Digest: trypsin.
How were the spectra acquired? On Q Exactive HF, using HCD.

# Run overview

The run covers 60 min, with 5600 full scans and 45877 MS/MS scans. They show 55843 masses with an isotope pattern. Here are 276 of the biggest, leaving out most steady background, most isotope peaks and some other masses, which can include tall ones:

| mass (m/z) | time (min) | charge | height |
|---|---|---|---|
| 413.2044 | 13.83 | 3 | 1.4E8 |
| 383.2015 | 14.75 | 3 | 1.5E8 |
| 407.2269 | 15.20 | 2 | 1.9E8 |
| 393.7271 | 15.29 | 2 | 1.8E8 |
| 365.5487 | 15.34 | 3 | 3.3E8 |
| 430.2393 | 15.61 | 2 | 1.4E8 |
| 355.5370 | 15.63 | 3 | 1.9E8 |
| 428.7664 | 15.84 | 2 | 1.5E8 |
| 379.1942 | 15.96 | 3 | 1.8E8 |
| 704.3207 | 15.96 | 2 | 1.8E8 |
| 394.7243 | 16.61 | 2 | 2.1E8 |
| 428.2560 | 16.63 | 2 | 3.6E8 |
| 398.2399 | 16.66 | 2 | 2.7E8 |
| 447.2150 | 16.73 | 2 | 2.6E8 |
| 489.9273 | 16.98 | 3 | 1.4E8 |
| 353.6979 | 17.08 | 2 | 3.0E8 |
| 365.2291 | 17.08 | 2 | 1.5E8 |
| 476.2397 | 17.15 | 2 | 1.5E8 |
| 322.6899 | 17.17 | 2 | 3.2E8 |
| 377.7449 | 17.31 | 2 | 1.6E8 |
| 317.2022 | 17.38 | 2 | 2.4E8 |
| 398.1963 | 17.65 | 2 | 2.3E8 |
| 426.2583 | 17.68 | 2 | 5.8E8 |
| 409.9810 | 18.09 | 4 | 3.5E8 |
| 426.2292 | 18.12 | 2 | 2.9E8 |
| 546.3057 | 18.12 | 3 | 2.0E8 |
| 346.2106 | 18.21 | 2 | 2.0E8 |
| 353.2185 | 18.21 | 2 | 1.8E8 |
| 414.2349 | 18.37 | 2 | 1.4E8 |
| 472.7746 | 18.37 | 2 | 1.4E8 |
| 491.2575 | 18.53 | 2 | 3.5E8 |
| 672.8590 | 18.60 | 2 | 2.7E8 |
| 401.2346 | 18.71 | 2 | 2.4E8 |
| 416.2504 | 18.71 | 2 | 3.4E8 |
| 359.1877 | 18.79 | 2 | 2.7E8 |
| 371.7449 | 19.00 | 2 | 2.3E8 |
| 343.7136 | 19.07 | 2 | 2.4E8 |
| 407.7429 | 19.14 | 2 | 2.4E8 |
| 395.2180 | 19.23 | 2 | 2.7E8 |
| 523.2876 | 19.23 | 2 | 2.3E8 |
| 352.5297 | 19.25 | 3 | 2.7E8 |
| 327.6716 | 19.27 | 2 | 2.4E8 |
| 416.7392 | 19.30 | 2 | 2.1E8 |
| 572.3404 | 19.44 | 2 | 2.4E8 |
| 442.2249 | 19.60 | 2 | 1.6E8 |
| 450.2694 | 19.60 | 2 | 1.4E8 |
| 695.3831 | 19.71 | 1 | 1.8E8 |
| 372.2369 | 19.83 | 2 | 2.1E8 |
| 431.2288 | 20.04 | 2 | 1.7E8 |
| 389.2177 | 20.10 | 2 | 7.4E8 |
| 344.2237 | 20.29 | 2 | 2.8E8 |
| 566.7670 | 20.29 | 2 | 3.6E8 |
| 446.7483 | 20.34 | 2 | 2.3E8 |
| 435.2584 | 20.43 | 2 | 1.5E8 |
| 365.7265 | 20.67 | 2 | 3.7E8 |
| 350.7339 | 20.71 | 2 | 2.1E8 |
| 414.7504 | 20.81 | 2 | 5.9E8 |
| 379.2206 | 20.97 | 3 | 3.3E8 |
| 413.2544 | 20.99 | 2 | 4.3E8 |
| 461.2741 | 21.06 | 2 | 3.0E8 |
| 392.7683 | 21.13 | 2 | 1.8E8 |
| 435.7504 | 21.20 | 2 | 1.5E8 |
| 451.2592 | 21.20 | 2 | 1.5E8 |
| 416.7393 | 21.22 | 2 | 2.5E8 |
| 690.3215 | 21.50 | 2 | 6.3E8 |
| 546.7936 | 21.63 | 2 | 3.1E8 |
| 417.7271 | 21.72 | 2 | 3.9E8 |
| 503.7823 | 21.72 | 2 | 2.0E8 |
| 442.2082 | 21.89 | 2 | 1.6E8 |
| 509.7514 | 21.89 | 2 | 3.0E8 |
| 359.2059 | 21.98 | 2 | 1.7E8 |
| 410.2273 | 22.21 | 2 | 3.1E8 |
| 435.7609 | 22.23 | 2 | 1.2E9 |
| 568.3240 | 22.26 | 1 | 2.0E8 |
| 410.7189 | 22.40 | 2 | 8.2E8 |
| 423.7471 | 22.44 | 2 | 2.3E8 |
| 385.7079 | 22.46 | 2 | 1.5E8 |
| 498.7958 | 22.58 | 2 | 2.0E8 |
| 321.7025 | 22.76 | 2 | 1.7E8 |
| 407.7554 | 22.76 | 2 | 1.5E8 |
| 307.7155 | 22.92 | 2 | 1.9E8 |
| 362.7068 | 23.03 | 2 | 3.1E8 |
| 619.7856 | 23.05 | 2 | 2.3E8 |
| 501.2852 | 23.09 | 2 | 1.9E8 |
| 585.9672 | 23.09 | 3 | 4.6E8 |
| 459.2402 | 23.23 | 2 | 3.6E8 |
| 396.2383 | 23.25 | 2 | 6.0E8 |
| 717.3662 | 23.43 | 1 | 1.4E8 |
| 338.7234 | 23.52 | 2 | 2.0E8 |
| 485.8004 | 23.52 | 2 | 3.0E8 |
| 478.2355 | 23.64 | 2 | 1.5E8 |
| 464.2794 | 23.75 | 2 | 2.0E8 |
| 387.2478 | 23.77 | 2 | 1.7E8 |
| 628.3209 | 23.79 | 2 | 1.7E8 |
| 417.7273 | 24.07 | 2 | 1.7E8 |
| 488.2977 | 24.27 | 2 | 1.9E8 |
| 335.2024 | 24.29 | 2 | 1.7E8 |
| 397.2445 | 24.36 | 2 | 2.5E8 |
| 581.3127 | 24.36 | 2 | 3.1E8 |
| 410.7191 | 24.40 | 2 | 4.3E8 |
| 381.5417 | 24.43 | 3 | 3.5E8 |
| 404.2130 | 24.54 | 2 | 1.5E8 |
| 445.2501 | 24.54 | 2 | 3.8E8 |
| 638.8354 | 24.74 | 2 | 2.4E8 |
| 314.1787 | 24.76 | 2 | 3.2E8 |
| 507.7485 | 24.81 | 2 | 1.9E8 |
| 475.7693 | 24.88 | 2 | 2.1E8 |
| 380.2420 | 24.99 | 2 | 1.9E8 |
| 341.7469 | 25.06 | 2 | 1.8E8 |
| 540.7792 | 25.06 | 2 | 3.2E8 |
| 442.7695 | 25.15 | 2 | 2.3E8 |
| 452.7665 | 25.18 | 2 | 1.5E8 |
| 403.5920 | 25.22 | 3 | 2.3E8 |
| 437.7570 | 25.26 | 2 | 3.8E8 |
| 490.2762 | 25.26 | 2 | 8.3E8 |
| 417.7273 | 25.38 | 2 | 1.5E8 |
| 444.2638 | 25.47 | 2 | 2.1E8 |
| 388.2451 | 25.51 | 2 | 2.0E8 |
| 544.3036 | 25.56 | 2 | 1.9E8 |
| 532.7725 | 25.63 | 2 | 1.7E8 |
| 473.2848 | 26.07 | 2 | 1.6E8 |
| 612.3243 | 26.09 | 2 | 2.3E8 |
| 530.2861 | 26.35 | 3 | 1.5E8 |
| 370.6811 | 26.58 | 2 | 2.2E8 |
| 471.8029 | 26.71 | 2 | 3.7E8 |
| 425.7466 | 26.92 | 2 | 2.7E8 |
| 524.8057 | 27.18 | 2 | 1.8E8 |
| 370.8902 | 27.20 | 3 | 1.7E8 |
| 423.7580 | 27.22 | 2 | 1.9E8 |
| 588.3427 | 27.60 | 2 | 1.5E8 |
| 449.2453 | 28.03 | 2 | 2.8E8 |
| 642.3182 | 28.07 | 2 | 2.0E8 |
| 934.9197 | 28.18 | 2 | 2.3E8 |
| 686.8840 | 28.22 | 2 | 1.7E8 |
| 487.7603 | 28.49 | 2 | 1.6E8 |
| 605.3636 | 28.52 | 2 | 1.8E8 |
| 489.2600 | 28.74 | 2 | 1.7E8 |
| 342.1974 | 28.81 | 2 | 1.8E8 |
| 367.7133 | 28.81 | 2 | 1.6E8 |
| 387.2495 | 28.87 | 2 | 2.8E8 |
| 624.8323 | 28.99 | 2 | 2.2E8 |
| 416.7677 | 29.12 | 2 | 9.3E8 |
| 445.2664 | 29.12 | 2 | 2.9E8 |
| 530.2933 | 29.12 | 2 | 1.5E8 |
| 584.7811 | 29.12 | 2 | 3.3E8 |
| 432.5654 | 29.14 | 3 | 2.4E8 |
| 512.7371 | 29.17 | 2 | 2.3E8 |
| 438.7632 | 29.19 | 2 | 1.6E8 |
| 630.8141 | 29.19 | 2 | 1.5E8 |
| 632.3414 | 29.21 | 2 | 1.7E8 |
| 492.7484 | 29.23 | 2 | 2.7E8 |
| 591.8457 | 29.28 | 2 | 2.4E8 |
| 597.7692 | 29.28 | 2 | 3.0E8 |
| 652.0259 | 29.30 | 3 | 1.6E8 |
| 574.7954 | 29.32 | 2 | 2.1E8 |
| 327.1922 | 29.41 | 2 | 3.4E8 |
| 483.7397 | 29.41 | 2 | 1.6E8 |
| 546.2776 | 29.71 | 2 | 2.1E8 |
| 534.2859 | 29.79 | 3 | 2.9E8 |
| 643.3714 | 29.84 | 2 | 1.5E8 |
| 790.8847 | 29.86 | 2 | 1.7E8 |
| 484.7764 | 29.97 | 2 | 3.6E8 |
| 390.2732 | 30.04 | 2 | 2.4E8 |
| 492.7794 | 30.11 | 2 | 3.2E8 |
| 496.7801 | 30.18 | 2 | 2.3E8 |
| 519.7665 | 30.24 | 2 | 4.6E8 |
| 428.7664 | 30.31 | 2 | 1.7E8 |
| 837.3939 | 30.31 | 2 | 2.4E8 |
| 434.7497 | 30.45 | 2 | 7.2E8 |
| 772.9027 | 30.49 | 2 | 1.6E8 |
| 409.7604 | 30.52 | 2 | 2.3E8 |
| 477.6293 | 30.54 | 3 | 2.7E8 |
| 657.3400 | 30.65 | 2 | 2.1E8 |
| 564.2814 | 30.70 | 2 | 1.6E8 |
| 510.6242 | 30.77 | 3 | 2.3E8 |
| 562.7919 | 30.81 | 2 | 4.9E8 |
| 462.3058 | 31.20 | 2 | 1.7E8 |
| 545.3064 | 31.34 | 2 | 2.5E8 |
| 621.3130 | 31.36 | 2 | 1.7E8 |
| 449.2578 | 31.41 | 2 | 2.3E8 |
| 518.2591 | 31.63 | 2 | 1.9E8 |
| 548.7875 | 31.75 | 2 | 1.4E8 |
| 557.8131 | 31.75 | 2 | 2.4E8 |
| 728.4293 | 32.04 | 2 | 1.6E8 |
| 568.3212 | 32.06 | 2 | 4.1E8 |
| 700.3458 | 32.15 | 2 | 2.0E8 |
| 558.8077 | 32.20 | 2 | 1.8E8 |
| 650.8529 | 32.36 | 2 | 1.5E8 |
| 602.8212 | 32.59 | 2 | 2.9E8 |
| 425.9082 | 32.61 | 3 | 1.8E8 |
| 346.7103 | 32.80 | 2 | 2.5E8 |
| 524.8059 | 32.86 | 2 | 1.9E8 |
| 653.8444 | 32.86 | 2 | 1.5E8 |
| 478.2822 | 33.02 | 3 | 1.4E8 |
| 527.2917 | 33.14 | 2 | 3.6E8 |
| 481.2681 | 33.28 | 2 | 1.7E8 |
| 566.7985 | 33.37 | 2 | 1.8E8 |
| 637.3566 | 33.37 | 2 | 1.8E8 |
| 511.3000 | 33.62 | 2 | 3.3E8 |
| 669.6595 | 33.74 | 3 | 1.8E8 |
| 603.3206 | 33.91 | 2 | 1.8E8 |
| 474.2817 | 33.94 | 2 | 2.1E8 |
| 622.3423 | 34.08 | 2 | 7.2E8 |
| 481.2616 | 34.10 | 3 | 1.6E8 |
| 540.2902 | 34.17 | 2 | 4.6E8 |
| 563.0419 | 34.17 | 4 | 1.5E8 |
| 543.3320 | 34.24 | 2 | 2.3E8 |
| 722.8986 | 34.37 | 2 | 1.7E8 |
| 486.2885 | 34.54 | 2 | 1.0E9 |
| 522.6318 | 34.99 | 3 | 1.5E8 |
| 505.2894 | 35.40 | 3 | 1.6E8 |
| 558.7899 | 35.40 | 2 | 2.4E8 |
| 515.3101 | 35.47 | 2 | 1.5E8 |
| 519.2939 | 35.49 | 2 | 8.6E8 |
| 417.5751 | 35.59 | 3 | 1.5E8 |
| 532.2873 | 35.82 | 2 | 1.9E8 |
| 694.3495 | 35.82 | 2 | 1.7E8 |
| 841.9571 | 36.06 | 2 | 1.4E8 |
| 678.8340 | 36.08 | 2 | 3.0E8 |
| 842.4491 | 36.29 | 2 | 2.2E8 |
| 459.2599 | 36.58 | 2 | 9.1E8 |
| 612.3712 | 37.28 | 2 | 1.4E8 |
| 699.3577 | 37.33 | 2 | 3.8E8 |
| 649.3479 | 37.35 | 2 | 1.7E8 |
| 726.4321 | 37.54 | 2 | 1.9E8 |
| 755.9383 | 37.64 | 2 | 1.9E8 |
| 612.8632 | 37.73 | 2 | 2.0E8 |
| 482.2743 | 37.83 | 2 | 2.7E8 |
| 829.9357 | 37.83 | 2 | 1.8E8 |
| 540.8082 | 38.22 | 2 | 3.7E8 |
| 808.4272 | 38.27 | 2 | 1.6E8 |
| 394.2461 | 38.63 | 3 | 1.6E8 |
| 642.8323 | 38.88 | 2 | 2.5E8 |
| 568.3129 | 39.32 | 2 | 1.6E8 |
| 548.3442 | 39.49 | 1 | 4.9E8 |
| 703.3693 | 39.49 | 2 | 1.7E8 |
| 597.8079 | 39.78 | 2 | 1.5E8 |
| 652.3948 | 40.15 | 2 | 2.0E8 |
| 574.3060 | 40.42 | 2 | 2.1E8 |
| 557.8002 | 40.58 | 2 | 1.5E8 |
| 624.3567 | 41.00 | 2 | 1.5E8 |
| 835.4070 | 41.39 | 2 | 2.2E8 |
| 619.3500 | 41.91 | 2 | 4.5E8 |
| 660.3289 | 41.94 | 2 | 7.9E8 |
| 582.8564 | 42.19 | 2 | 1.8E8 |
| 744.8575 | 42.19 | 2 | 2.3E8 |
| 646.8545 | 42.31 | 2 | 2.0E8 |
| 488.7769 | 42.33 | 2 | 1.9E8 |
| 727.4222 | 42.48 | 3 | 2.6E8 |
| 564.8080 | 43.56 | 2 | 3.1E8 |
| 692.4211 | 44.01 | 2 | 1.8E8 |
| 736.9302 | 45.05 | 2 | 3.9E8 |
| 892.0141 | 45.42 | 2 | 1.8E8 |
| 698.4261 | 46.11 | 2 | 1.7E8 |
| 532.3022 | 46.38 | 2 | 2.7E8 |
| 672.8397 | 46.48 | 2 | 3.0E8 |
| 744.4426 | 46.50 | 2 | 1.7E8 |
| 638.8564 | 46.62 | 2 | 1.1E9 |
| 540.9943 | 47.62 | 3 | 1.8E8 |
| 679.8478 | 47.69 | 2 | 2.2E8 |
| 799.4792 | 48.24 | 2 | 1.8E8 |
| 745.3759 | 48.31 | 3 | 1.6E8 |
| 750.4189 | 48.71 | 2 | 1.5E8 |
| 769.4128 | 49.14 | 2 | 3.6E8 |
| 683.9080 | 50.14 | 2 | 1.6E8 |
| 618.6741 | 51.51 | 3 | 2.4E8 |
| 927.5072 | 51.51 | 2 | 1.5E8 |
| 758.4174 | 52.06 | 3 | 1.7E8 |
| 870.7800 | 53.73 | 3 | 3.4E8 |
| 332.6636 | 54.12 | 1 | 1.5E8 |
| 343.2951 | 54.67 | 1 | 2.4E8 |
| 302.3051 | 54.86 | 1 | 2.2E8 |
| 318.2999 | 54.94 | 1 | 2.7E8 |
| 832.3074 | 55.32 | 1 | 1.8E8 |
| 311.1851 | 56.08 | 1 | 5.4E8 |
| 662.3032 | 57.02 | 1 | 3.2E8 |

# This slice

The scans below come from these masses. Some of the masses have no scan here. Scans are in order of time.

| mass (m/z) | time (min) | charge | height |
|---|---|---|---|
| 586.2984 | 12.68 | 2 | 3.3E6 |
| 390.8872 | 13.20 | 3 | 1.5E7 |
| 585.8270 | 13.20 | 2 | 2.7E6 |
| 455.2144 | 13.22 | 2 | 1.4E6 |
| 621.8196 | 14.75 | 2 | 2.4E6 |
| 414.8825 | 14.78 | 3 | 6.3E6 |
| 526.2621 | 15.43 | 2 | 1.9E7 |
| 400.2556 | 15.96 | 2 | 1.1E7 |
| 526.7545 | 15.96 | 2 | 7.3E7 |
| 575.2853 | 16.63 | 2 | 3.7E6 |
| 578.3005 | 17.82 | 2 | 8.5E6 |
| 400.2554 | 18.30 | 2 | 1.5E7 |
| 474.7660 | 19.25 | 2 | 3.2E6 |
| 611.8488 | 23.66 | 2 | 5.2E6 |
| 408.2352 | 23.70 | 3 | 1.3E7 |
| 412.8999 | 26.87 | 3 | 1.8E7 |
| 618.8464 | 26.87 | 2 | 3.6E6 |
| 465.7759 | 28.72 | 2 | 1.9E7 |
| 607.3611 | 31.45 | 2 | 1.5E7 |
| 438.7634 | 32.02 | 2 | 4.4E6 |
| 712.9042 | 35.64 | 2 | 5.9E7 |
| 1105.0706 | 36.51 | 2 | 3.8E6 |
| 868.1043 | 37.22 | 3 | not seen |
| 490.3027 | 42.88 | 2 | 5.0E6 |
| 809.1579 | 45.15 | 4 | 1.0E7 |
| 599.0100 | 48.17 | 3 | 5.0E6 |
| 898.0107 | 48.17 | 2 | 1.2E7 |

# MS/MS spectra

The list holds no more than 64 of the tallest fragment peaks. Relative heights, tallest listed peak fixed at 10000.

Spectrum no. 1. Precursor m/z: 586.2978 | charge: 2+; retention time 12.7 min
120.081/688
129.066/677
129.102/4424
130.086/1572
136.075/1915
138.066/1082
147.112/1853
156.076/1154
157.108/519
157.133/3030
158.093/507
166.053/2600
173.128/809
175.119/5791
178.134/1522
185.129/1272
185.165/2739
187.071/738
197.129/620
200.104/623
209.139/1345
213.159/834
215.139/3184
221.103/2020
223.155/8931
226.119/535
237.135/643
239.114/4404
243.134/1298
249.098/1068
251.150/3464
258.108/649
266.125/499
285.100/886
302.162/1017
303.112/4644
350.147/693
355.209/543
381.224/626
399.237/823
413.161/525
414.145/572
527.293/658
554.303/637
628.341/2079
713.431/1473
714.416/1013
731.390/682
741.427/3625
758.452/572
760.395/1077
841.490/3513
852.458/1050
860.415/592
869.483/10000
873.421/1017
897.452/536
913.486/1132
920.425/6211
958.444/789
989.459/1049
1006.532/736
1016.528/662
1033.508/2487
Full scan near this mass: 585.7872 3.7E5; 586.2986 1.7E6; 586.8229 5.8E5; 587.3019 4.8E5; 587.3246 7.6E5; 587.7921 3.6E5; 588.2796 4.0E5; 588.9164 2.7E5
Fragment assignments: 166.053 y_1 +M[+15.9949], 303.112 y_2 +H, 399.237 b_3 +RIE, 527.293 b_4 +Q, 628.341 b_5 +T, 741.427 b_6 +L, 869.483 b_7 +Q, 1006.532 b_8 +H, 239.114 y_2-CH4SO, 285.100 y_2-H2O, 413.161 y_3-H2O, 414.145 y_3-NH3, 381.224 b_3-H2O, 852.458 b_7-NH3, 713.431 a_6, 841.490 a_7
Peptide: RIEQTLQHM[+15.9949]
Probability: 99%

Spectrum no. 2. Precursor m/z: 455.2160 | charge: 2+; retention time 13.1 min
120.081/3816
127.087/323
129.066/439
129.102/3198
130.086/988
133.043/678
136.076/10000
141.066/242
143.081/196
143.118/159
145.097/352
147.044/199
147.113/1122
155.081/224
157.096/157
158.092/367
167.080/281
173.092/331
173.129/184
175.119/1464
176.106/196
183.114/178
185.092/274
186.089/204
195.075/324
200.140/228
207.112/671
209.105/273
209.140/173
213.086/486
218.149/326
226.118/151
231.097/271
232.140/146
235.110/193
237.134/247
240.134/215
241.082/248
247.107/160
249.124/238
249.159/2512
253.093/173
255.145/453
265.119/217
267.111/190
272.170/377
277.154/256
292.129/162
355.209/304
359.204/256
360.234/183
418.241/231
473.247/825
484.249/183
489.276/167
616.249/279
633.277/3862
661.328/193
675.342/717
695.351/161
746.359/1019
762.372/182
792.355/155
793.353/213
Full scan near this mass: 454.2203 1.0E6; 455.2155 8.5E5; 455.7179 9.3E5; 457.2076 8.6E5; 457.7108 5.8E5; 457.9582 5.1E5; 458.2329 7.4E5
Fragment assignments: 175.119 y_1 +R, 272.170 y_2 +P, 359.204 y_3 +S, 473.247 y_4 +N, 633.277 y_5 +C[+57.0215], 746.359 y_6 +L, 277.154 b_2 +YL, 158.092 y_1-NH3, 255.145 y_2-NH3, 616.249 y_5-NH3, 249.159 a_2, 157.096 int SP-CO, 167.080 int SP-H2O, 185.092 int SP, 133.043 C(cam) immonium, 136.076 Y immonium
Peptide: YLC[+57.0215]NSPR
Probability: 99%

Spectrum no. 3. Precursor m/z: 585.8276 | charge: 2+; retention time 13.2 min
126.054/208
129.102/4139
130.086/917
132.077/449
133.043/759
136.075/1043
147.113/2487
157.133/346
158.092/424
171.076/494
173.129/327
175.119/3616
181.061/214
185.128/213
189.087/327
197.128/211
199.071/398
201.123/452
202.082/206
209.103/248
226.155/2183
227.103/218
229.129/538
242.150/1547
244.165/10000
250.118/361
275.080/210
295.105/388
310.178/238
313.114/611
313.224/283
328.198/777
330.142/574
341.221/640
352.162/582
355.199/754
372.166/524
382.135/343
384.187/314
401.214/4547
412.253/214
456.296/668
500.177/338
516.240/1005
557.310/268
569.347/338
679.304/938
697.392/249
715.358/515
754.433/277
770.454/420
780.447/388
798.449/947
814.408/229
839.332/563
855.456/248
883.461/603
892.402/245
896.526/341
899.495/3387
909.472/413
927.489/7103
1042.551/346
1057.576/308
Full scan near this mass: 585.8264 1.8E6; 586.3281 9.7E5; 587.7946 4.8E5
Fragment assignments: 147.113 y_1 +K, 244.165 y_2 +P, 715.358 y_7, 1057.576 y_10 +SVR, 201.123 b_2 +IS, 456.296 b_4 +VR, 697.392 b_7 +PSG, 798.449 b_8 +T, 927.489 b_9 +E, 129.102 y_1-H2O, 130.086 y_1-NH3, 226.155 y_2-H2O, 355.199 y_3-H2O, 780.447 b_8-H2O, 909.472 b_9-H2O, 173.129 a_2, 770.454 a_8, 899.495 a_9, 227.103 int EP
Peptide: ISVRPSGTEPK
Probability: 99%

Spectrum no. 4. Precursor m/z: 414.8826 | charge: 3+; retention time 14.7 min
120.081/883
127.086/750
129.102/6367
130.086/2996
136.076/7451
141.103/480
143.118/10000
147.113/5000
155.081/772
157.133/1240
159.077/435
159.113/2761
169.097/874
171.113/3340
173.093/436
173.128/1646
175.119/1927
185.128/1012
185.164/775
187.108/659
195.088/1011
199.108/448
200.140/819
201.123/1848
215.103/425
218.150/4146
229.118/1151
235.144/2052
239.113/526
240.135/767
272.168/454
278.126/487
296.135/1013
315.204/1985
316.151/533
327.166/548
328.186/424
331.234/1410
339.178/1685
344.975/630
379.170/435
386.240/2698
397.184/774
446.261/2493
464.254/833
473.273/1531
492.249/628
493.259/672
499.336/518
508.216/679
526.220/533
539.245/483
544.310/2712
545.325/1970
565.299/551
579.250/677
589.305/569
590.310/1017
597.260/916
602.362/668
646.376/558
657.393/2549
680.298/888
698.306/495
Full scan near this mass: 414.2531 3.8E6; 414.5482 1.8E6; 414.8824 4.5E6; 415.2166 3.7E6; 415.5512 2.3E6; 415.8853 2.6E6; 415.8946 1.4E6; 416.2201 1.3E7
Fragment assignments: 147.113 y_1 +K, 218.150 y_2 +A, 331.234 y_3 +L, 446.261 y_4 +D, 545.325 y_5 +V, 646.376 y_6 +T, 159.077 b_2 +TG, 296.135 b_3 +H, 397.184 b_4 +T, 526.220 b_5 +E, 597.260 b_6 +A, 698.306 b_7 +T, 129.102 y_1-H2O, 130.086 y_1-NH3, 200.140 y_2-H2O, 201.123 y_2-NH3, 278.126 b_3-H2O, 379.170 b_4-H2O, 508.216 b_5-H2O, 579.250 b_6-H2O, 680.298 b_7-H2O, 316.151 int TVD, 328.186 int VDL
Peptide: TGHTEATVDLAK
Probability: 99%

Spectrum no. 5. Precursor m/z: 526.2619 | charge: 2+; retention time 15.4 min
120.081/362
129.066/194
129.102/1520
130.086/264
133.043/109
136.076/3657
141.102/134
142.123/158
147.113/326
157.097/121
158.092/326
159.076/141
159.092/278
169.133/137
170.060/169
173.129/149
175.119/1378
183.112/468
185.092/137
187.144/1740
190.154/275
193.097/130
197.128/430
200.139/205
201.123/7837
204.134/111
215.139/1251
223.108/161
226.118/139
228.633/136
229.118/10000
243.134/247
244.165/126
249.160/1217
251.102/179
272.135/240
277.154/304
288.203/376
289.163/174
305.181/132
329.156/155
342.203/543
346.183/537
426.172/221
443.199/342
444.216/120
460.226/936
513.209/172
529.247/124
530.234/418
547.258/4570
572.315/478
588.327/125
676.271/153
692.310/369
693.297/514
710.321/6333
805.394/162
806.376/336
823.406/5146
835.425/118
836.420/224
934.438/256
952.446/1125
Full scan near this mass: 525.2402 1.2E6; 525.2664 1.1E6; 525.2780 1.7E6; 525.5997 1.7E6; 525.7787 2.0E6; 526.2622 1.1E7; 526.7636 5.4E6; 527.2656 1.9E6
Fragment assignments: 175.119 y_1 +R, 289.163 y_2 +N, 346.183 y_3 +G, 460.226 y_4 +N, 547.258 y_5 +S, 710.321 y_6 +Y, 823.406 y_7 +I, 952.446 y_8 +E, 229.118 b_2 +VE, 342.203 b_3 +I, 158.092 y_1-NH3, 272.135 y_2-NH3, 329.156 y_3-NH3, 443.199 y_4-NH3, 529.247 y_5-H2O, 530.234 y_5-NH3, 692.310 y_6-H2O, 693.297 y_6-NH3, 805.394 y_7-H2O, 806.376 y_7-NH3, 934.438 y_8-H2O, 201.123 a_2, 215.139 int EI-CO, 223.108 int YS-CO, 243.134 int EI, 249.160 int IY-CO, 251.102 int YS, 277.154 int IY, 136.076 Y immonium
Peptide: VEIYSNGNR
Probability: 99%

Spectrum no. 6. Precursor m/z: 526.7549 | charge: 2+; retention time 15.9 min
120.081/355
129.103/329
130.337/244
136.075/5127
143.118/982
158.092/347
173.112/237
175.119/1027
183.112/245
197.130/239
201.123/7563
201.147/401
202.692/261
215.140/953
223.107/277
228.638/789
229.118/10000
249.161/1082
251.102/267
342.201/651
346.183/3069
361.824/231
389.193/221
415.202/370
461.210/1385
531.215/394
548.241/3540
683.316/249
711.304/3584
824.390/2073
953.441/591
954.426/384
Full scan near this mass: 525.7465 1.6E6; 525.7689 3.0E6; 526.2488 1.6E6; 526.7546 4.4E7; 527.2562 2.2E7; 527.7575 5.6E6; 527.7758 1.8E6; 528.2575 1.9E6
Compared with scan 5, the neutral mass is about 0.99 Da heavier. The peaks in common include that scan's b_2, b_3, y_1 and y_3. Shifted by that mass: scan 5's y_4 to 461.210, y_5 to 548.241, y_6 to 711.304, y_7 to 824.390, y_8 to 953.441.
Fragment assignments: 175.119 y_1 +R, 346.183 y_3 +GN, 461.210 y_4 +N[+0.9840], 548.241 y_5 +S, 711.304 y_6 +Y, 824.390 y_7 +I, 953.441 y_8 +E, 229.118 b_2 +VE, 342.201 b_3 +I, 158.092 y_1-NH3, 531.215 y_5-NH3, 201.123 a_2, 223.107 int YS-CO, 251.102 int YS, 136.075 Y immonium
Peptide: VEIYSN[+0.9840]GNR
Probability: 98%

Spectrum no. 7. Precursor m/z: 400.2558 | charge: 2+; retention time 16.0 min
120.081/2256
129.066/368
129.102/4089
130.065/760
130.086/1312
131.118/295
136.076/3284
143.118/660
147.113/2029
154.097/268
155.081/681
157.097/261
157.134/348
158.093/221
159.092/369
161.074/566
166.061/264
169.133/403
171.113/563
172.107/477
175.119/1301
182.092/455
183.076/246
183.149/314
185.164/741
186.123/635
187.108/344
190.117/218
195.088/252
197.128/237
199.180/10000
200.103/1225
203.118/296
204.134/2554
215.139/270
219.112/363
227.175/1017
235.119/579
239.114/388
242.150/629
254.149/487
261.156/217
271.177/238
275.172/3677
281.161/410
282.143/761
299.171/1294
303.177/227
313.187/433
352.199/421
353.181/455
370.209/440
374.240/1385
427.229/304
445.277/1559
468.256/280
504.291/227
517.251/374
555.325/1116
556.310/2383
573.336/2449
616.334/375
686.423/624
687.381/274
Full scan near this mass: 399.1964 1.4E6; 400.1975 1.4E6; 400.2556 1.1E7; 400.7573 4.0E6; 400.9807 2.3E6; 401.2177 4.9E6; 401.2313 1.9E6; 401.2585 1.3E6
Fragment assignments: 147.113 y_1 +K, 261.156 y_2 +N, 374.240 y_3 +L, 445.277 y_4 +A, 573.336 y_5 +Q, 686.423 y_6 +L, 227.175 b_2 +IL, 129.102 y_1-H2O, 130.086 y_1-NH3, 556.310 y_5-NH3, 199.180 a_2, 299.171 int ALN, 313.187 int LQA, 427.229 int QALN
Peptide: ILQALNK
Probability: 98%

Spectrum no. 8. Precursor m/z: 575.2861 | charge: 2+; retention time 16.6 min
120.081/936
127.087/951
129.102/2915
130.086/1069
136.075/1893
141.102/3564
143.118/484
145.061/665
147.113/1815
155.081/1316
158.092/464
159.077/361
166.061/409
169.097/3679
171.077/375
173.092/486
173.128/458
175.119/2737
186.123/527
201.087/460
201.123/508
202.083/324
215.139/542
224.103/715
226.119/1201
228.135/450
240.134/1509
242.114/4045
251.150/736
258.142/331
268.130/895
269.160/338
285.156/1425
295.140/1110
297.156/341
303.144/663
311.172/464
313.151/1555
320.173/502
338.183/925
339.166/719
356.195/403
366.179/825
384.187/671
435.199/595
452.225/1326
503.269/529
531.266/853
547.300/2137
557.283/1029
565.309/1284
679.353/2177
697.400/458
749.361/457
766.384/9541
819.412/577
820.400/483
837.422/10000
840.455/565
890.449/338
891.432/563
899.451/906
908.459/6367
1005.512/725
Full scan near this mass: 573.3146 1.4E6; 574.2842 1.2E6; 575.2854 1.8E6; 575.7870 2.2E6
Fragment assignments: 175.119 y_1 +R, 338.183 y_2 +Y, 452.225 y_3 +N, 565.309 y_4 +L, 679.353 y_5 +N, 766.384 y_6 +S, 837.422 y_7 +A, 908.459 y_8 +A, 1005.512 y_9 +P, 145.061 b_2 +SG, 242.114 b_3 +P, 313.151 b_4 +A, 384.187 b_5 +A, 158.092 y_1-NH3, 320.173 y_2-H2O, 435.199 y_3-NH3, 547.300 y_4-H2O, 749.361 y_6-NH3, 819.412 y_7-H2O, 820.400 y_7-NH3, 890.449 y_8-H2O, 891.432 y_8-NH3, 224.103 b_3-H2O, 295.140 b_4-H2O, 366.179 b_5-H2O, 285.156 a_4, 356.195 a_5, 127.087 int GP-CO, 141.102 int PA-CO, 155.081 int GP, 159.077 int AS, 169.097 int PA, 202.083 int SN, 226.119 int GPA, 228.135 int NL, 240.134 int PAA, 297.156 int GPAA, 136.075 Y immonium
Peptide: SGPAASNLNYR
Probability: 99%

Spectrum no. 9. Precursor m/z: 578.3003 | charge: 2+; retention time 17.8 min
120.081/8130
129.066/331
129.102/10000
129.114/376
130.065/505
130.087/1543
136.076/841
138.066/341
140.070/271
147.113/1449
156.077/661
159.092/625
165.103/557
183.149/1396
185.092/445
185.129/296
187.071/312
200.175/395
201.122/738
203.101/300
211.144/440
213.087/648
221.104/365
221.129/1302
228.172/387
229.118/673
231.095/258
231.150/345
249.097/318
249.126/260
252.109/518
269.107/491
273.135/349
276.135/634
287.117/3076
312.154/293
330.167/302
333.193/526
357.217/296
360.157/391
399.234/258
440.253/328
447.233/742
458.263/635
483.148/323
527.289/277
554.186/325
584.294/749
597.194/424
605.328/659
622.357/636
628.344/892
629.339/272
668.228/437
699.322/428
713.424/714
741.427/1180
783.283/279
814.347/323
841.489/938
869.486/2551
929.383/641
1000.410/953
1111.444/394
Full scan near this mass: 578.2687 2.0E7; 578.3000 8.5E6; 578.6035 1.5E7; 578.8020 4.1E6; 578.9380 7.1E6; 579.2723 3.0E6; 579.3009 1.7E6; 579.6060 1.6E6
Against scan 1, the neutral mass is about 16.00 Da lighter. Recurring here: scan 1's b_3, b_4, b_5, b_6 and b_7. Shifted by that mass: scan 1's y_2 to 287.117.
Fragment assignments: 287.117 y_2 +HM, 399.234 b_3 +RIE, 527.289 b_4 +Q, 628.344 b_5 +T, 741.427 b_6 +L, 869.486 b_7 +Q, 269.107 y_2-H2O, 129.114 a_1, 841.489 a_7
Peptide: RIEQTLQHM
Probability: 95%
Another precursor seems to contribute: KVETFQADDDHNWK (3+), giving 147.113 y_1, 228.172 b_2, 333.193 y_2, 447.233 y_3, 458.263 b_4, 584.294 y_4, 605.328 b_5, 699.322 y_5, 814.347 y_6, 1000.410 y_8

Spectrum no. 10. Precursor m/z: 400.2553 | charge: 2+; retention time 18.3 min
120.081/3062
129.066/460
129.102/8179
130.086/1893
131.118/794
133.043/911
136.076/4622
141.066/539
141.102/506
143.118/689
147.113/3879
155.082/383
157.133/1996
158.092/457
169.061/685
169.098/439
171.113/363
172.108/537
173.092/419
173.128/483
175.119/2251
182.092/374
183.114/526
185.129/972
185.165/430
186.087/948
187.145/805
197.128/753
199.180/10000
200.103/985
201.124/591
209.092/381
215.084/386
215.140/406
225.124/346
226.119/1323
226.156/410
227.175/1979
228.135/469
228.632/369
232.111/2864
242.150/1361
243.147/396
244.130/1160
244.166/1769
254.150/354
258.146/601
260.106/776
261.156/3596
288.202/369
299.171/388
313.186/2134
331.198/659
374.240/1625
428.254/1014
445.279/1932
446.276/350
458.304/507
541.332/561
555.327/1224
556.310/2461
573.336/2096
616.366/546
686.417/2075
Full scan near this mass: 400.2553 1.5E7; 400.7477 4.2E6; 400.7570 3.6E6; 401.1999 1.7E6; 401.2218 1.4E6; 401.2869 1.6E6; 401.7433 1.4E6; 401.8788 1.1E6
Same precursor as scan 7, but 2 min later. The peaks in common include scan 7's b_2, y_1, y_2, y_3, y_4, y_5 and y_6.
Fragment assignments: 147.113 y_1 +K, 261.156 y_2 +N, 374.240 y_3 +L, 445.279 y_4 +A, 573.336 y_5 +Q, 686.417 y_6 +L, 227.175 b_2 +IL, 129.102 y_1-H2O, 130.086 y_1-NH3, 243.147 y_2-H2O, 244.130 y_2-NH3, 428.254 y_4-NH3, 556.310 y_5-NH3, 199.180 a_2, 299.171 int ALN, 313.186 int LQA
Peptide: ILQALNK
Probability: 99%

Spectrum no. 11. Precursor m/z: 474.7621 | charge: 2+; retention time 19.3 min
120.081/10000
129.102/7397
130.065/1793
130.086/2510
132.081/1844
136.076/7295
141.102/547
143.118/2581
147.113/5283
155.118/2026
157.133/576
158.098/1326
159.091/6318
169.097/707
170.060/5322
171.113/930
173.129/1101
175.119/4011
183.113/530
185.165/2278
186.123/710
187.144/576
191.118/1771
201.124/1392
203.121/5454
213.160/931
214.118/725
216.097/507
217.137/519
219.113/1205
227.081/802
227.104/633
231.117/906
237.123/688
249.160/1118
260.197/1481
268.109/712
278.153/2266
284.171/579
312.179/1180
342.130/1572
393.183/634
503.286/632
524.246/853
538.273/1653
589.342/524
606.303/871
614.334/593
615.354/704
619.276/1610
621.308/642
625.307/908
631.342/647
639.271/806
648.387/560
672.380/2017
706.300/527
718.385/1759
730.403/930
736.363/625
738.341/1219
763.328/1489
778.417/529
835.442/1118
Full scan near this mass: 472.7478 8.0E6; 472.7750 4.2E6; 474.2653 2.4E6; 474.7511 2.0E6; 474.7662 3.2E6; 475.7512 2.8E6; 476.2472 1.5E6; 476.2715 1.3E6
Fragment assignments: 147.113 y_1 +K, 503.286 y_5, 631.342 y_6 +Q, 730.403 y_7 +V, 219.113 b_2 +FA, 129.102 y_1-H2O, 130.086 y_1-NH3, 191.118 a_2, 120.081 F immonium
Peptide: FAVQAEGVK
Probability: 98%

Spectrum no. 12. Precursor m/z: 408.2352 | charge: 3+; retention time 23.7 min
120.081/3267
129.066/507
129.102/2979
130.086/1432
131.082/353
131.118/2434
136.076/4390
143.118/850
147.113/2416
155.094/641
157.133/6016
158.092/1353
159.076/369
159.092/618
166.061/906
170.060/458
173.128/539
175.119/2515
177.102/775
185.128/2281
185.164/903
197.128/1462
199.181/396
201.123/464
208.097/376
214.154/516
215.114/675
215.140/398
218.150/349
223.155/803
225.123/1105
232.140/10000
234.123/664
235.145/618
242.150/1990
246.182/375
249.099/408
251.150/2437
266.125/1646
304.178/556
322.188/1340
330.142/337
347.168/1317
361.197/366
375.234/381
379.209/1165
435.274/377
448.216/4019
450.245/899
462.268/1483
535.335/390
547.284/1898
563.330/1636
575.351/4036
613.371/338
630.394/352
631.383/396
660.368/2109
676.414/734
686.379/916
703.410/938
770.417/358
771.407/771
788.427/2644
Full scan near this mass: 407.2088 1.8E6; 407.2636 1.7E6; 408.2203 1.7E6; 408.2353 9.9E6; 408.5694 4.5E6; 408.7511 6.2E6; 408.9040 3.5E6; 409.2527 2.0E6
Fragment assignments: 175.119 y_1 +R, 232.140 y_2 +G, 347.168 y_3 +D, 448.216 y_4 +T, 547.284 y_5 +V, 660.368 y_6 +L, 788.427 y_7 +Q, 185.128 b_2 +LA, 435.274 b_4 +LH, 563.330 b_5 +Q, 676.414 b_6 +L, 158.092 y_1-NH3, 215.114 y_2-NH3, 330.142 y_3-NH3, 770.417 y_7-H2O, 771.407 y_7-NH3, 157.133 a_2, 535.335 a_5, 173.128 int VT-CO, 201.123 int VT, 214.154 int QL-CO, 223.155 int LH-CO, 242.150 int QL, 251.150 int LH, 266.125 int HQ, 322.188 int ALH, 379.209 int LHQ, 450.245 int ALHQ
Peptide: LALHQLVTDGR
Probability: 98%

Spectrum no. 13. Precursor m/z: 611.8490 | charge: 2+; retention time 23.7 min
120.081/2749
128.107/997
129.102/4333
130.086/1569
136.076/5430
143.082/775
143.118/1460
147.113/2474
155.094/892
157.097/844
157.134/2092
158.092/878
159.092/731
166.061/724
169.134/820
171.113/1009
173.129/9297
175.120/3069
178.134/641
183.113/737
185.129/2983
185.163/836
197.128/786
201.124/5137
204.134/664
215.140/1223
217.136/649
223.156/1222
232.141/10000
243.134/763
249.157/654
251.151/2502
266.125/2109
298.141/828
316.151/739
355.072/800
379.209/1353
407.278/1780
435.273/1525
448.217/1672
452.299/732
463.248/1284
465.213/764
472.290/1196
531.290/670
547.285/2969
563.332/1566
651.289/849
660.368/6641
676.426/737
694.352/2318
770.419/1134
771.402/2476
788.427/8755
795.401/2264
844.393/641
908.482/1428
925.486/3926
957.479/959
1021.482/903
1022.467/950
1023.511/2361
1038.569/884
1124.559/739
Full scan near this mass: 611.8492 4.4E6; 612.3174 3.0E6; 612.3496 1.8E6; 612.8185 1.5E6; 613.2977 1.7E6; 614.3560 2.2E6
The same neutral mass as scan 12, in a different charge state and at about the same time. Recurring here: that scan's b_4, b_5, y_1, y_2, y_4, y_5, y_6 and y_7.
Fragment assignments: 175.120 y_1 +R, 232.141 y_2 +G, 448.217 y_4 +TD, 547.285 y_5 +V, 660.368 y_6 +L, 788.427 y_7 +Q, 925.486 y_8 +H, 463.248 y_8 2+, 1038.569 y_9 +L, 185.129 b_2 +LA, 435.273 b_4 +LH, 563.332 b_5 +Q, 158.092 y_1-NH3, 770.419 y_7-H2O, 771.402 y_7-NH3, 157.134 a_2, 407.278 a_4, 173.129 int VT-CO, 183.113 int VT-H2O, 201.124 int VT, 223.156 int LH-CO, 251.151 int LH, 266.125 int HQ, 298.141 int VTD-H2O, 316.151 int VTD, 379.209 int LHQ
Peptide: LALHQLVTDGR
Probability: 99%

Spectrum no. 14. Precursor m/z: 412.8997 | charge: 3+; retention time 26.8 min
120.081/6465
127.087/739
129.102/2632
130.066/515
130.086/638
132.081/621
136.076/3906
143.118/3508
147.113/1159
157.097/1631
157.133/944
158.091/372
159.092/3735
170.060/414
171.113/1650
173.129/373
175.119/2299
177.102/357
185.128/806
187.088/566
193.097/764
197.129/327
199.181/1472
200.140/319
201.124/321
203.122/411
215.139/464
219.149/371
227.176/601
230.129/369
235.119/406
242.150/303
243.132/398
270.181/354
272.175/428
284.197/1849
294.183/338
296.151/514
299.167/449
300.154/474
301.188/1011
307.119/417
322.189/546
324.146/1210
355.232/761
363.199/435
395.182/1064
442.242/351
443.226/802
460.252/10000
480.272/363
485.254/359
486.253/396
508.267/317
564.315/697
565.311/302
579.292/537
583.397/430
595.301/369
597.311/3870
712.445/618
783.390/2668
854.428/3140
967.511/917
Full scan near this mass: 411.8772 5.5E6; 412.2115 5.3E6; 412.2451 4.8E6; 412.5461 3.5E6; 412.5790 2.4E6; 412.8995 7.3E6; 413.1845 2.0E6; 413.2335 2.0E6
Fragment assignments: 175.119 y_1 +R, 363.199 y_3 +ST, 460.252 y_4 +P, 597.311 y_5 +H, 783.390 y_6 +W, 854.428 y_7 +A, 967.511 y_8 +I, 157.097 b_2 +VG, 270.181 b_3 +I, 158.091 y_1-NH3, 442.242 y_4-H2O, 443.226 y_4-NH3, 129.102 a_2, 143.118 int GI-CO, 157.133 int IA-CO, 171.113 int GI, 185.128 int IA, 199.181 int II-CO, 227.176 int II, 235.119 int HP, 284.197 int GII, 296.151 int WH-CO, 324.146 int WH, 355.232 int GIIA, 395.182 int AWH, 508.267 int IAWH, 159.092 W immonium
Peptide: VGIIAWHPSTR
Probability: 99%

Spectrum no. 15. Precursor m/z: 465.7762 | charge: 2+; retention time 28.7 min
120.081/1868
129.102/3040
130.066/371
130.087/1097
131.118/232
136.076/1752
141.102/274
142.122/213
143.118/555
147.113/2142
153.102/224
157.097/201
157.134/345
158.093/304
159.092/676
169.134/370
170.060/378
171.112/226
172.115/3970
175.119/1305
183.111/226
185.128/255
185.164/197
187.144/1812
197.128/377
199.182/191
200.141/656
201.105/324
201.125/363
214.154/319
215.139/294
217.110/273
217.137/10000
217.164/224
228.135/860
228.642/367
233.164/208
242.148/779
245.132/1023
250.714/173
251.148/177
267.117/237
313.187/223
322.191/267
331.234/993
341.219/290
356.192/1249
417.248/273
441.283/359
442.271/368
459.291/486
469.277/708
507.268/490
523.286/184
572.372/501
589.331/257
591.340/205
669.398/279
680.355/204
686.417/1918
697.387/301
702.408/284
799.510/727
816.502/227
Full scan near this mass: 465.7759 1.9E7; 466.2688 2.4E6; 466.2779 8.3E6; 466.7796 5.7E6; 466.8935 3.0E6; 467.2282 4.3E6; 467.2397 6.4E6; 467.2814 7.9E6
Fragment assignments: 147.113 y_1 +K, 331.234 y_3 +LA, 459.291 y_4 +Q, 572.372 y_5 +L, 686.417 y_6 +N, 799.510 y_7 +L, 245.132 b_2 +ML, 129.102 y_1-H2O, 130.087 y_1-NH3, 200.141 y_2-H2O, 201.125 y_2-NH3, 441.283 y_4-H2O, 442.271 y_4-NH3, 669.398 y_6-NH3, 217.137 a_2, 157.134 int LA-CO, 185.128 int LA, 214.154 int LQ-CO, 228.135 int LN, 242.148 int LQ, 313.187 int QLA, 341.219 int LNL, 356.192 int NLQ, 469.277 int LNLQ
Peptide: MLNLQLAK
Probability: 95%

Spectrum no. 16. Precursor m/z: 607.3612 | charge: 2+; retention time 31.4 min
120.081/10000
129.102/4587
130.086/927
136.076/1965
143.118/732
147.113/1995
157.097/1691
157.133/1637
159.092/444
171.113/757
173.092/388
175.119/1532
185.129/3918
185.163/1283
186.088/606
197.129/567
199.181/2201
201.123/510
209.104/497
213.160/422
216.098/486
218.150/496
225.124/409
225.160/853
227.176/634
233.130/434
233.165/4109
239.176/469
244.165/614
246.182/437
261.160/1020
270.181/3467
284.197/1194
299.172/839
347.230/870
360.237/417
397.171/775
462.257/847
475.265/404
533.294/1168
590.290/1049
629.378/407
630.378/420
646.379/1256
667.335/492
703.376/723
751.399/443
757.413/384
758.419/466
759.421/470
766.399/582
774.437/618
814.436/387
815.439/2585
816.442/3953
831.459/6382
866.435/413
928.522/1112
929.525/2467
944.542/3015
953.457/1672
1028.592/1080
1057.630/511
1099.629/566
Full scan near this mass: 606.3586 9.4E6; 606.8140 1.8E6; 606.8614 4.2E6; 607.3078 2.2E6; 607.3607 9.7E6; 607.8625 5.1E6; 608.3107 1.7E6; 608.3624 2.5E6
Fragment assignments: 147.113 y_1 +K, 246.182 y_2 +V, 347.230 y_3 +T, 462.257 y_4 +D, 533.294 y_5 +A, 646.379 y_6 +L, 774.437 y_7 +Q, 831.459 y_8 +G, 944.542 y_9 +I, 1057.630 y_10 +I, 157.097 b_2 +GV, 270.181 b_3 +I, 130.086 y_1-NH3, 757.413 y_7-NH3, 814.436 y_8-NH3, 129.102 a_2, 284.197 int IIG, 299.172 int IGQ
Peptide: GVIIGQLADTVK
Probability: 99%

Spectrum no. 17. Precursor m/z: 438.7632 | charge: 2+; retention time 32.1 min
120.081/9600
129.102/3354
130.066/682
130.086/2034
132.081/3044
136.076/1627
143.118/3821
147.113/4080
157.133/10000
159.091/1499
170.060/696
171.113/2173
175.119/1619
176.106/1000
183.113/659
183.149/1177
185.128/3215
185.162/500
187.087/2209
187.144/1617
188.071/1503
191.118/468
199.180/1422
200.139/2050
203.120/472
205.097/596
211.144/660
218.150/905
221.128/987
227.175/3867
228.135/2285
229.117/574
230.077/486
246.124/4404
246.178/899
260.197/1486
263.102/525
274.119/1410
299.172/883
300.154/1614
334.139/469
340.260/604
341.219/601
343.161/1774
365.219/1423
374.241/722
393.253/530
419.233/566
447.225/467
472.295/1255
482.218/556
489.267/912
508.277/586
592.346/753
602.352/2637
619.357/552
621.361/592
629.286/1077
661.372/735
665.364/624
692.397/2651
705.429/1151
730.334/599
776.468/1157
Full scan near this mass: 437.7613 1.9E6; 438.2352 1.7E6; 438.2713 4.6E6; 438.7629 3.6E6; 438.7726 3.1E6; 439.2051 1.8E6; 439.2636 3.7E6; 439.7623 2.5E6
Fragment assignments: none made
Peptide: no peptide assigned

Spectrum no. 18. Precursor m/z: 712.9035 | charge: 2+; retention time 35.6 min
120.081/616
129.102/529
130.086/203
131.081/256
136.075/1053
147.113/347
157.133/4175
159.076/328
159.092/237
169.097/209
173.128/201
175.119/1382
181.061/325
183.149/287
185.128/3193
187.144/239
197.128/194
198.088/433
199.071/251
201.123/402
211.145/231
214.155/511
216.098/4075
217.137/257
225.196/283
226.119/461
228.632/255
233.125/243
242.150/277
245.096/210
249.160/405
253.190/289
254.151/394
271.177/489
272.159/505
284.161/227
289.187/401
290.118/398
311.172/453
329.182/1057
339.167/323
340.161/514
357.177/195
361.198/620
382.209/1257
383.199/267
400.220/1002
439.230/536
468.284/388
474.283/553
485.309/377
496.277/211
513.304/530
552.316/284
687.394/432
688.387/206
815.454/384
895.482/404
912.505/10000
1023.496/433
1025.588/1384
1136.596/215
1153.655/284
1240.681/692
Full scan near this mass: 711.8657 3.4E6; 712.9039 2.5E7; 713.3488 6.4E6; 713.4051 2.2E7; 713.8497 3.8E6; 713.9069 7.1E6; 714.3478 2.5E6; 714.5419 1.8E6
Fragment assignments: 175.119 y_1 +R, 361.198 y_2 +W, 474.283 y_3 +L, 687.394 y_5 +NV, 815.454 y_6 +Q, 912.505 y_7 +P, 1025.588 y_8 +L, 1153.655 y_9 +Q, 1240.681 y_10 +S, 185.128 b_2 +AL, 272.159 b_3 +S, 400.220 b_4 +Q, 513.304 b_5 +L, 895.482 y_7-NH3, 254.151 b_3-H2O, 382.209 b_4-H2O, 496.277 b_5-NH3, 157.133 a_2, 485.309 a_5, 173.128 int LS-CO, 183.149 int LP-CO, 198.088 int SQ-H2O, 201.123 int LS, 211.145 int LP, 214.155 int QL-CO, 216.098 int SQ, 226.119 int PQ, 242.150 int QL, 311.172 int LSQ-H2O, 329.182 int LSQ, 340.161 int PQN, 439.230 int PQNV, 552.316 int PQNVL, 159.092 W immonium
Peptide: ALSQLPQNVLWR
Probability: 99%

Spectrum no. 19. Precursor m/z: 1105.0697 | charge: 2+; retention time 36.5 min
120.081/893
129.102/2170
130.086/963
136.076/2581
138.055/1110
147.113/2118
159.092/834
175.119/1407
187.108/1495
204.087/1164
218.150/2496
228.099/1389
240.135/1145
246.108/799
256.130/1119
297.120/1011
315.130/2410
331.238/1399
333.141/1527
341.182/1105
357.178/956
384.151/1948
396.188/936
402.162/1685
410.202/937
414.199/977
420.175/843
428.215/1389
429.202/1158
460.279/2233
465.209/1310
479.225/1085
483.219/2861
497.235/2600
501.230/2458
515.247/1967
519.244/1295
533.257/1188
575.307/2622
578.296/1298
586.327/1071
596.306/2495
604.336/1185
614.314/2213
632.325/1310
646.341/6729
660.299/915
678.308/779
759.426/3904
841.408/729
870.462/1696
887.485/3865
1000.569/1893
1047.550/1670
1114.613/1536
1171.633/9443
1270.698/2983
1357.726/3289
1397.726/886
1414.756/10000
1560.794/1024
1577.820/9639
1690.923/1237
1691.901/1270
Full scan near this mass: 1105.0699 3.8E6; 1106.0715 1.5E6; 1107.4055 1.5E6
Fragment assignments: 147.113 y_1 +K, 218.150 y_2 +A, 331.238 y_3 +L, 460.279 y_4 +E, 575.307 y_5 +D, 646.341 y_6 +A, 759.426 y_7 +I, 887.485 y_8 +Q, 1000.569 y_9 +I, 1114.613 y_10 +N, 1171.633 y_11 +G, 586.327 y_11 2+, 1270.698 y_12 +V, 1357.726 y_13 +S, 1414.756 y_14 +G, 1577.820 y_15 +Y, 187.108 b_2 +VS, 519.244 b_6, 632.325 b_7 +I, 129.102 y_1-H2O, 130.086 y_1-NH3, 870.462 y_8-NH3, 1397.726 y_14-NH3, 1560.794 y_15-NH3, 256.130 b_3-H2O, 357.178 b_4-H2O, 414.199 b_5-H2O, 501.230 b_6-H2O, 614.314 b_7-H2O, 228.099 int STG-H2O, 246.108 int STG, 333.141 int SSTG, 428.215 int QIAD, 429.202 int IADE, 136.076 Y immonium
Peptide: VSSTGSIYGSVGNIQIADELAK
Probability: 99%

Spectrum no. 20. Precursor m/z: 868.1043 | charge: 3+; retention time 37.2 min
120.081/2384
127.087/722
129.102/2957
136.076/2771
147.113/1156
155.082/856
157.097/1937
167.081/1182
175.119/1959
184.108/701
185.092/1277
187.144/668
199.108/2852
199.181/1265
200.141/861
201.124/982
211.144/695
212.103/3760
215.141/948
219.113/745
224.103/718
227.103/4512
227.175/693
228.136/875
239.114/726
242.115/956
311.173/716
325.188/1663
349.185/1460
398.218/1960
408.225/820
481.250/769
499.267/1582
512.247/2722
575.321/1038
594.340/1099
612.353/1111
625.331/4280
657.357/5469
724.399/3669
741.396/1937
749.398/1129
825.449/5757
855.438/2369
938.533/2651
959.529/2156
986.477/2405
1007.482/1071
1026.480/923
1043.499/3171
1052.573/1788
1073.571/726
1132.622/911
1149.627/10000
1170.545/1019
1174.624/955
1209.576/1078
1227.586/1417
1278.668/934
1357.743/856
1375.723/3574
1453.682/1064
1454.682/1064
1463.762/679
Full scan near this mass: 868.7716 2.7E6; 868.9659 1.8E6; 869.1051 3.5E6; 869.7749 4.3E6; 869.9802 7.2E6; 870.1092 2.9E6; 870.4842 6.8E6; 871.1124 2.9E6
Fragment assignments: 175.119 y_1 +R, 349.185 y_3 +SS, 512.247 y_4 +Y, 625.331 y_5 +L, 724.399 y_6 +V, 825.449 y_7 +T, 938.533 y_8 +L, 1052.573 y_9 +N, 1149.627 y_10 +P, 575.321 y_10 2+, 1278.668 y_11 +E, 1375.723 y_12 +P, 398.218 b_3 +FLH, 499.267 b_4 +T, 612.353 b_5 +L, 741.396 b_6 +E, 855.438 b_7 +N, 986.477 b_8 +M, 1043.499 b_9 +G, 1227.586 b_11 +PS, 1453.682 b_13 +PE, 594.340 b_5-H2O, 1026.480 b_9-NH3, 1209.576 b_11-H2O, 127.087 int GP-CO, 155.082 int GP, 157.097 int PS-CO, 167.081 int PS-H2O, 184.108 int PN-CO, 185.092 int PS, 187.144 int TL-CO, 199.108 int PE-CO, 200.141 int NL-CO, 201.124 int TV, 212.103 int PN, 215.141 int TL, 224.103 int GPS-H2O, 227.103 int PE, 228.136 int NL, 239.114 int HT, 242.115 int GPS, 325.188 int PNL, 120.081 F immonium, 136.076 Y immonium, 1454.682 b_13 M+1
Peptide: FLHTLENMGPSPEPNLTVLYSSR
Probability: 99%

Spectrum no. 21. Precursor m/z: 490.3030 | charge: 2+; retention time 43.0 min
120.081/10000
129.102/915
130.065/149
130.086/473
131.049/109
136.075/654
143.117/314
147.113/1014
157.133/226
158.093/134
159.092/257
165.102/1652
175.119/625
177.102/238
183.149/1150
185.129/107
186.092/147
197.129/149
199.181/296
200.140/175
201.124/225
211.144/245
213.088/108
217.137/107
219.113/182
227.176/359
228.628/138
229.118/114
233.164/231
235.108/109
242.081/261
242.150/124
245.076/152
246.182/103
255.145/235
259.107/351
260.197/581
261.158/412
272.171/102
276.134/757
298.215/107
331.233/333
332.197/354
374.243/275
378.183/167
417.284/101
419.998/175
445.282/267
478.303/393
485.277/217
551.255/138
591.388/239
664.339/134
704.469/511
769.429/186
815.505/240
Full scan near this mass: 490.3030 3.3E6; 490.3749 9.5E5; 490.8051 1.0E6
Fragment assignments: 147.113 y_1 +K, 260.197 y_2 +L, 331.233 y_3 +A, 478.303 y_4 +F, 591.388 y_5 +L, 704.469 y_6 +L, 276.134 b_2 +FQ, 129.102 y_1-H2O, 130.086 y_1-NH3, 815.505 y_7-NH3, 259.107 b_2-NH3, 485.277 b_4-NH3, 157.133 int AL-CO, 185.129 int AL, 199.181 int LL-CO, 219.113 int FA, 227.176 int LL, 233.164 int LF-CO, 242.150 int QL, 261.158 int LF, 332.197 int LFA, 374.243 int LLF, 445.282 int LLFA, 120.081 F immonium
Peptide: FQLLFALK
Probability: 99%

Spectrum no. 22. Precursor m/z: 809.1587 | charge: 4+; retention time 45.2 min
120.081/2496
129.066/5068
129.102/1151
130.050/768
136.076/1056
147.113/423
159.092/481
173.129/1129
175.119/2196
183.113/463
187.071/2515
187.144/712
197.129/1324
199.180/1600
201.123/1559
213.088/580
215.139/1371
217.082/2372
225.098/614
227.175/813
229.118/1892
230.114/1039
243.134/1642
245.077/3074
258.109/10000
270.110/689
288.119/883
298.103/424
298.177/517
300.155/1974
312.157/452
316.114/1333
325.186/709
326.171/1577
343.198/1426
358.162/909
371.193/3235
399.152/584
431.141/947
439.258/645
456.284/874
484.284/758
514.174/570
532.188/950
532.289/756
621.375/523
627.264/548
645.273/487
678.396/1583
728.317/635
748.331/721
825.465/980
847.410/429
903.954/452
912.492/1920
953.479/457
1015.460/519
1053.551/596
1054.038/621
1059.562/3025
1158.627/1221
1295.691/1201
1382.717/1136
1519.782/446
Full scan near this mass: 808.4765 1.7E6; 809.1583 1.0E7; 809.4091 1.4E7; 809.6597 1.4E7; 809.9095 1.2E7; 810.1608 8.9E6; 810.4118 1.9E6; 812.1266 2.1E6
Fragment assignments: 175.119 y_1 +R, 621.375 y_5, 678.396 y_6 +G, 825.465 y_7 +F, 912.492 y_8 +S, 1059.562 y_9 +F, 1158.627 y_10 +V, 1295.691 y_11 +H, 1382.717 y_12 +S, 1519.782 y_13 +H, 903.954 y_16 2+ +TAD, 953.479 y_17 2+ +V, 1053.551 y_19 2+ +TV, 129.066 b_2 +AG, 258.109 b_3 +E, 371.193 b_4 +L, 484.284 b_5 +L, 1015.460 b_10, 230.114 a_3, 343.198 a_4, 456.284 a_5, 173.129 int TV-CO, 183.113 int TV-H2O, 187.071 int GE, 187.144 int TL-CO, 197.129 int TL-H2O, 199.180 int LL-CO, 201.123 int TV, 215.139 int TL, 217.082 int DT, 225.098 int HS, 227.175 int LL, 229.118 int LD, 243.134 int EL, 245.077 int DE, 270.110 int ADT-H2O, 288.119 int ADT, 298.103 int DEA-H2O, 300.155 int GEL, 316.114 int DEA, 358.162 int LDE, 431.141 int DEAD, 120.081 F immonium, 136.076 Y immonium
Peptide: AGELLDEADTLTVVTADHSHVFSFGGYILR
Probability: 99%

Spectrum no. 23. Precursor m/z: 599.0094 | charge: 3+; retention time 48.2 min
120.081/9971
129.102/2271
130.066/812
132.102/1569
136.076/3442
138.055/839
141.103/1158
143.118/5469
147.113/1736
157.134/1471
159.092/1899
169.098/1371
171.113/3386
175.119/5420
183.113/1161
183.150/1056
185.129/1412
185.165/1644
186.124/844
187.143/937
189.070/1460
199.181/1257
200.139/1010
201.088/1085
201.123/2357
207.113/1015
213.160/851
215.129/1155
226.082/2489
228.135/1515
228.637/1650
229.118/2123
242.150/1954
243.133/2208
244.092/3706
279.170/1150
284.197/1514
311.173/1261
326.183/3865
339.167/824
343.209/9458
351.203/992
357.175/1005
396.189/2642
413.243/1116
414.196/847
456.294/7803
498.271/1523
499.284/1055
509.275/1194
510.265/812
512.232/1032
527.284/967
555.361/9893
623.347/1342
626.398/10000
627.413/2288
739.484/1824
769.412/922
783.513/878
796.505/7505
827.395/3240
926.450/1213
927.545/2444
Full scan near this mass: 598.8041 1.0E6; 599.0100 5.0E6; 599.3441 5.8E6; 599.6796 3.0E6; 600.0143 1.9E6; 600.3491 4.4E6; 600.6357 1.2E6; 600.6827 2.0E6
Fragment assignments: 175.119 y_1 +R, 343.209 y_3 +PA, 456.294 y_4 +L, 555.361 y_5 +V, 626.398 y_6 +A, 739.484 y_7 +L, 796.505 y_8 +G, 927.545 y_9 +M, 244.092 b_2 +EN, 357.175 b_3 +I, 414.196 b_4 +G, 527.284 b_5 +L, 769.412 b_7 +IE, 326.183 y_3-NH3, 226.082 b_2-H2O, 339.167 b_3-H2O, 396.189 b_4-H2O, 509.275 b_5-H2O, 623.347 b_6-NH3, 141.103 int PA-CO, 143.118 int IG-CO, 157.134 int LA-CO, 169.098 int PA, 171.113 int IG, 185.129 int LA, 185.165 int VL-CO, 189.070 int MG, 200.139 int NI-CO, 201.123 int EV-CO, 213.160 int VL, 228.135 int NI, 229.118 int EV, 242.150 int GLA, 243.133 int IE, 284.197 int IGL, 413.243 int GLIE
Peptide: ENIGLIEVMGLAVLPAR
Probability: 99%

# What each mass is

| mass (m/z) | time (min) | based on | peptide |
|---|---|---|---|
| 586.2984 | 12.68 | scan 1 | RIEQTLQHM[+15.9949] |
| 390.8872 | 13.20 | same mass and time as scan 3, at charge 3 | ISVRPSGTEPK |
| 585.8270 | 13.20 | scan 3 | ISVRPSGTEPK |
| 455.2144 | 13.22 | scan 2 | YLC[+57.0215]NSPR |
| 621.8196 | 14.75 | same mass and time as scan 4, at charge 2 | TGHTEATVDLAK |
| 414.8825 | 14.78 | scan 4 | TGHTEATVDLAK |
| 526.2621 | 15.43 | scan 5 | VEIYSNGNR |
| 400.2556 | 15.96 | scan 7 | ILQALNK |
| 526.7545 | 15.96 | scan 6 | VEIYSN[+0.9840]GNR |
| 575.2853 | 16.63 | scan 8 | SGPAASNLNYR |
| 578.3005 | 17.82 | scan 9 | RIEQTLQHM |
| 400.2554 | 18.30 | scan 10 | ILQALNK |
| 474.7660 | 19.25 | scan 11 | FAVQAEGVK |
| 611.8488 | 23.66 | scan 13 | LALHQLVTDGR |
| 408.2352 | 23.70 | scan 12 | LALHQLVTDGR |
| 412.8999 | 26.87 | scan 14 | VGIIAWHPSTR |
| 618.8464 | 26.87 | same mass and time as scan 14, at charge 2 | VGIIAWHPSTR |
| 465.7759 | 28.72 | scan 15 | MLNLQLAK |
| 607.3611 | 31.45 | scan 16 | GVIIGQLADTVK |
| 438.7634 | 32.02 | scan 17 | not assigned |
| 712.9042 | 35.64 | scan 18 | ALSQLPQNVLWR |
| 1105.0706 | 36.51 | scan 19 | VSSTGSIYGSVGNIQIADELAK |
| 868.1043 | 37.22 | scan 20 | FLHTLENMGPSPEPNLTVLYSSR |
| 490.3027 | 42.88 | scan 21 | FQLLFALK |
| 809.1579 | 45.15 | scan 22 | AGELLDEADTLTVVTADHSHVFSFGGYILR |
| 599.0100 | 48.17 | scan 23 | ENIGLIEVMGLAVLPAR |
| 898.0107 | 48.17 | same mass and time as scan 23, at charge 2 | ENIGLIEVMGLAVLPAR |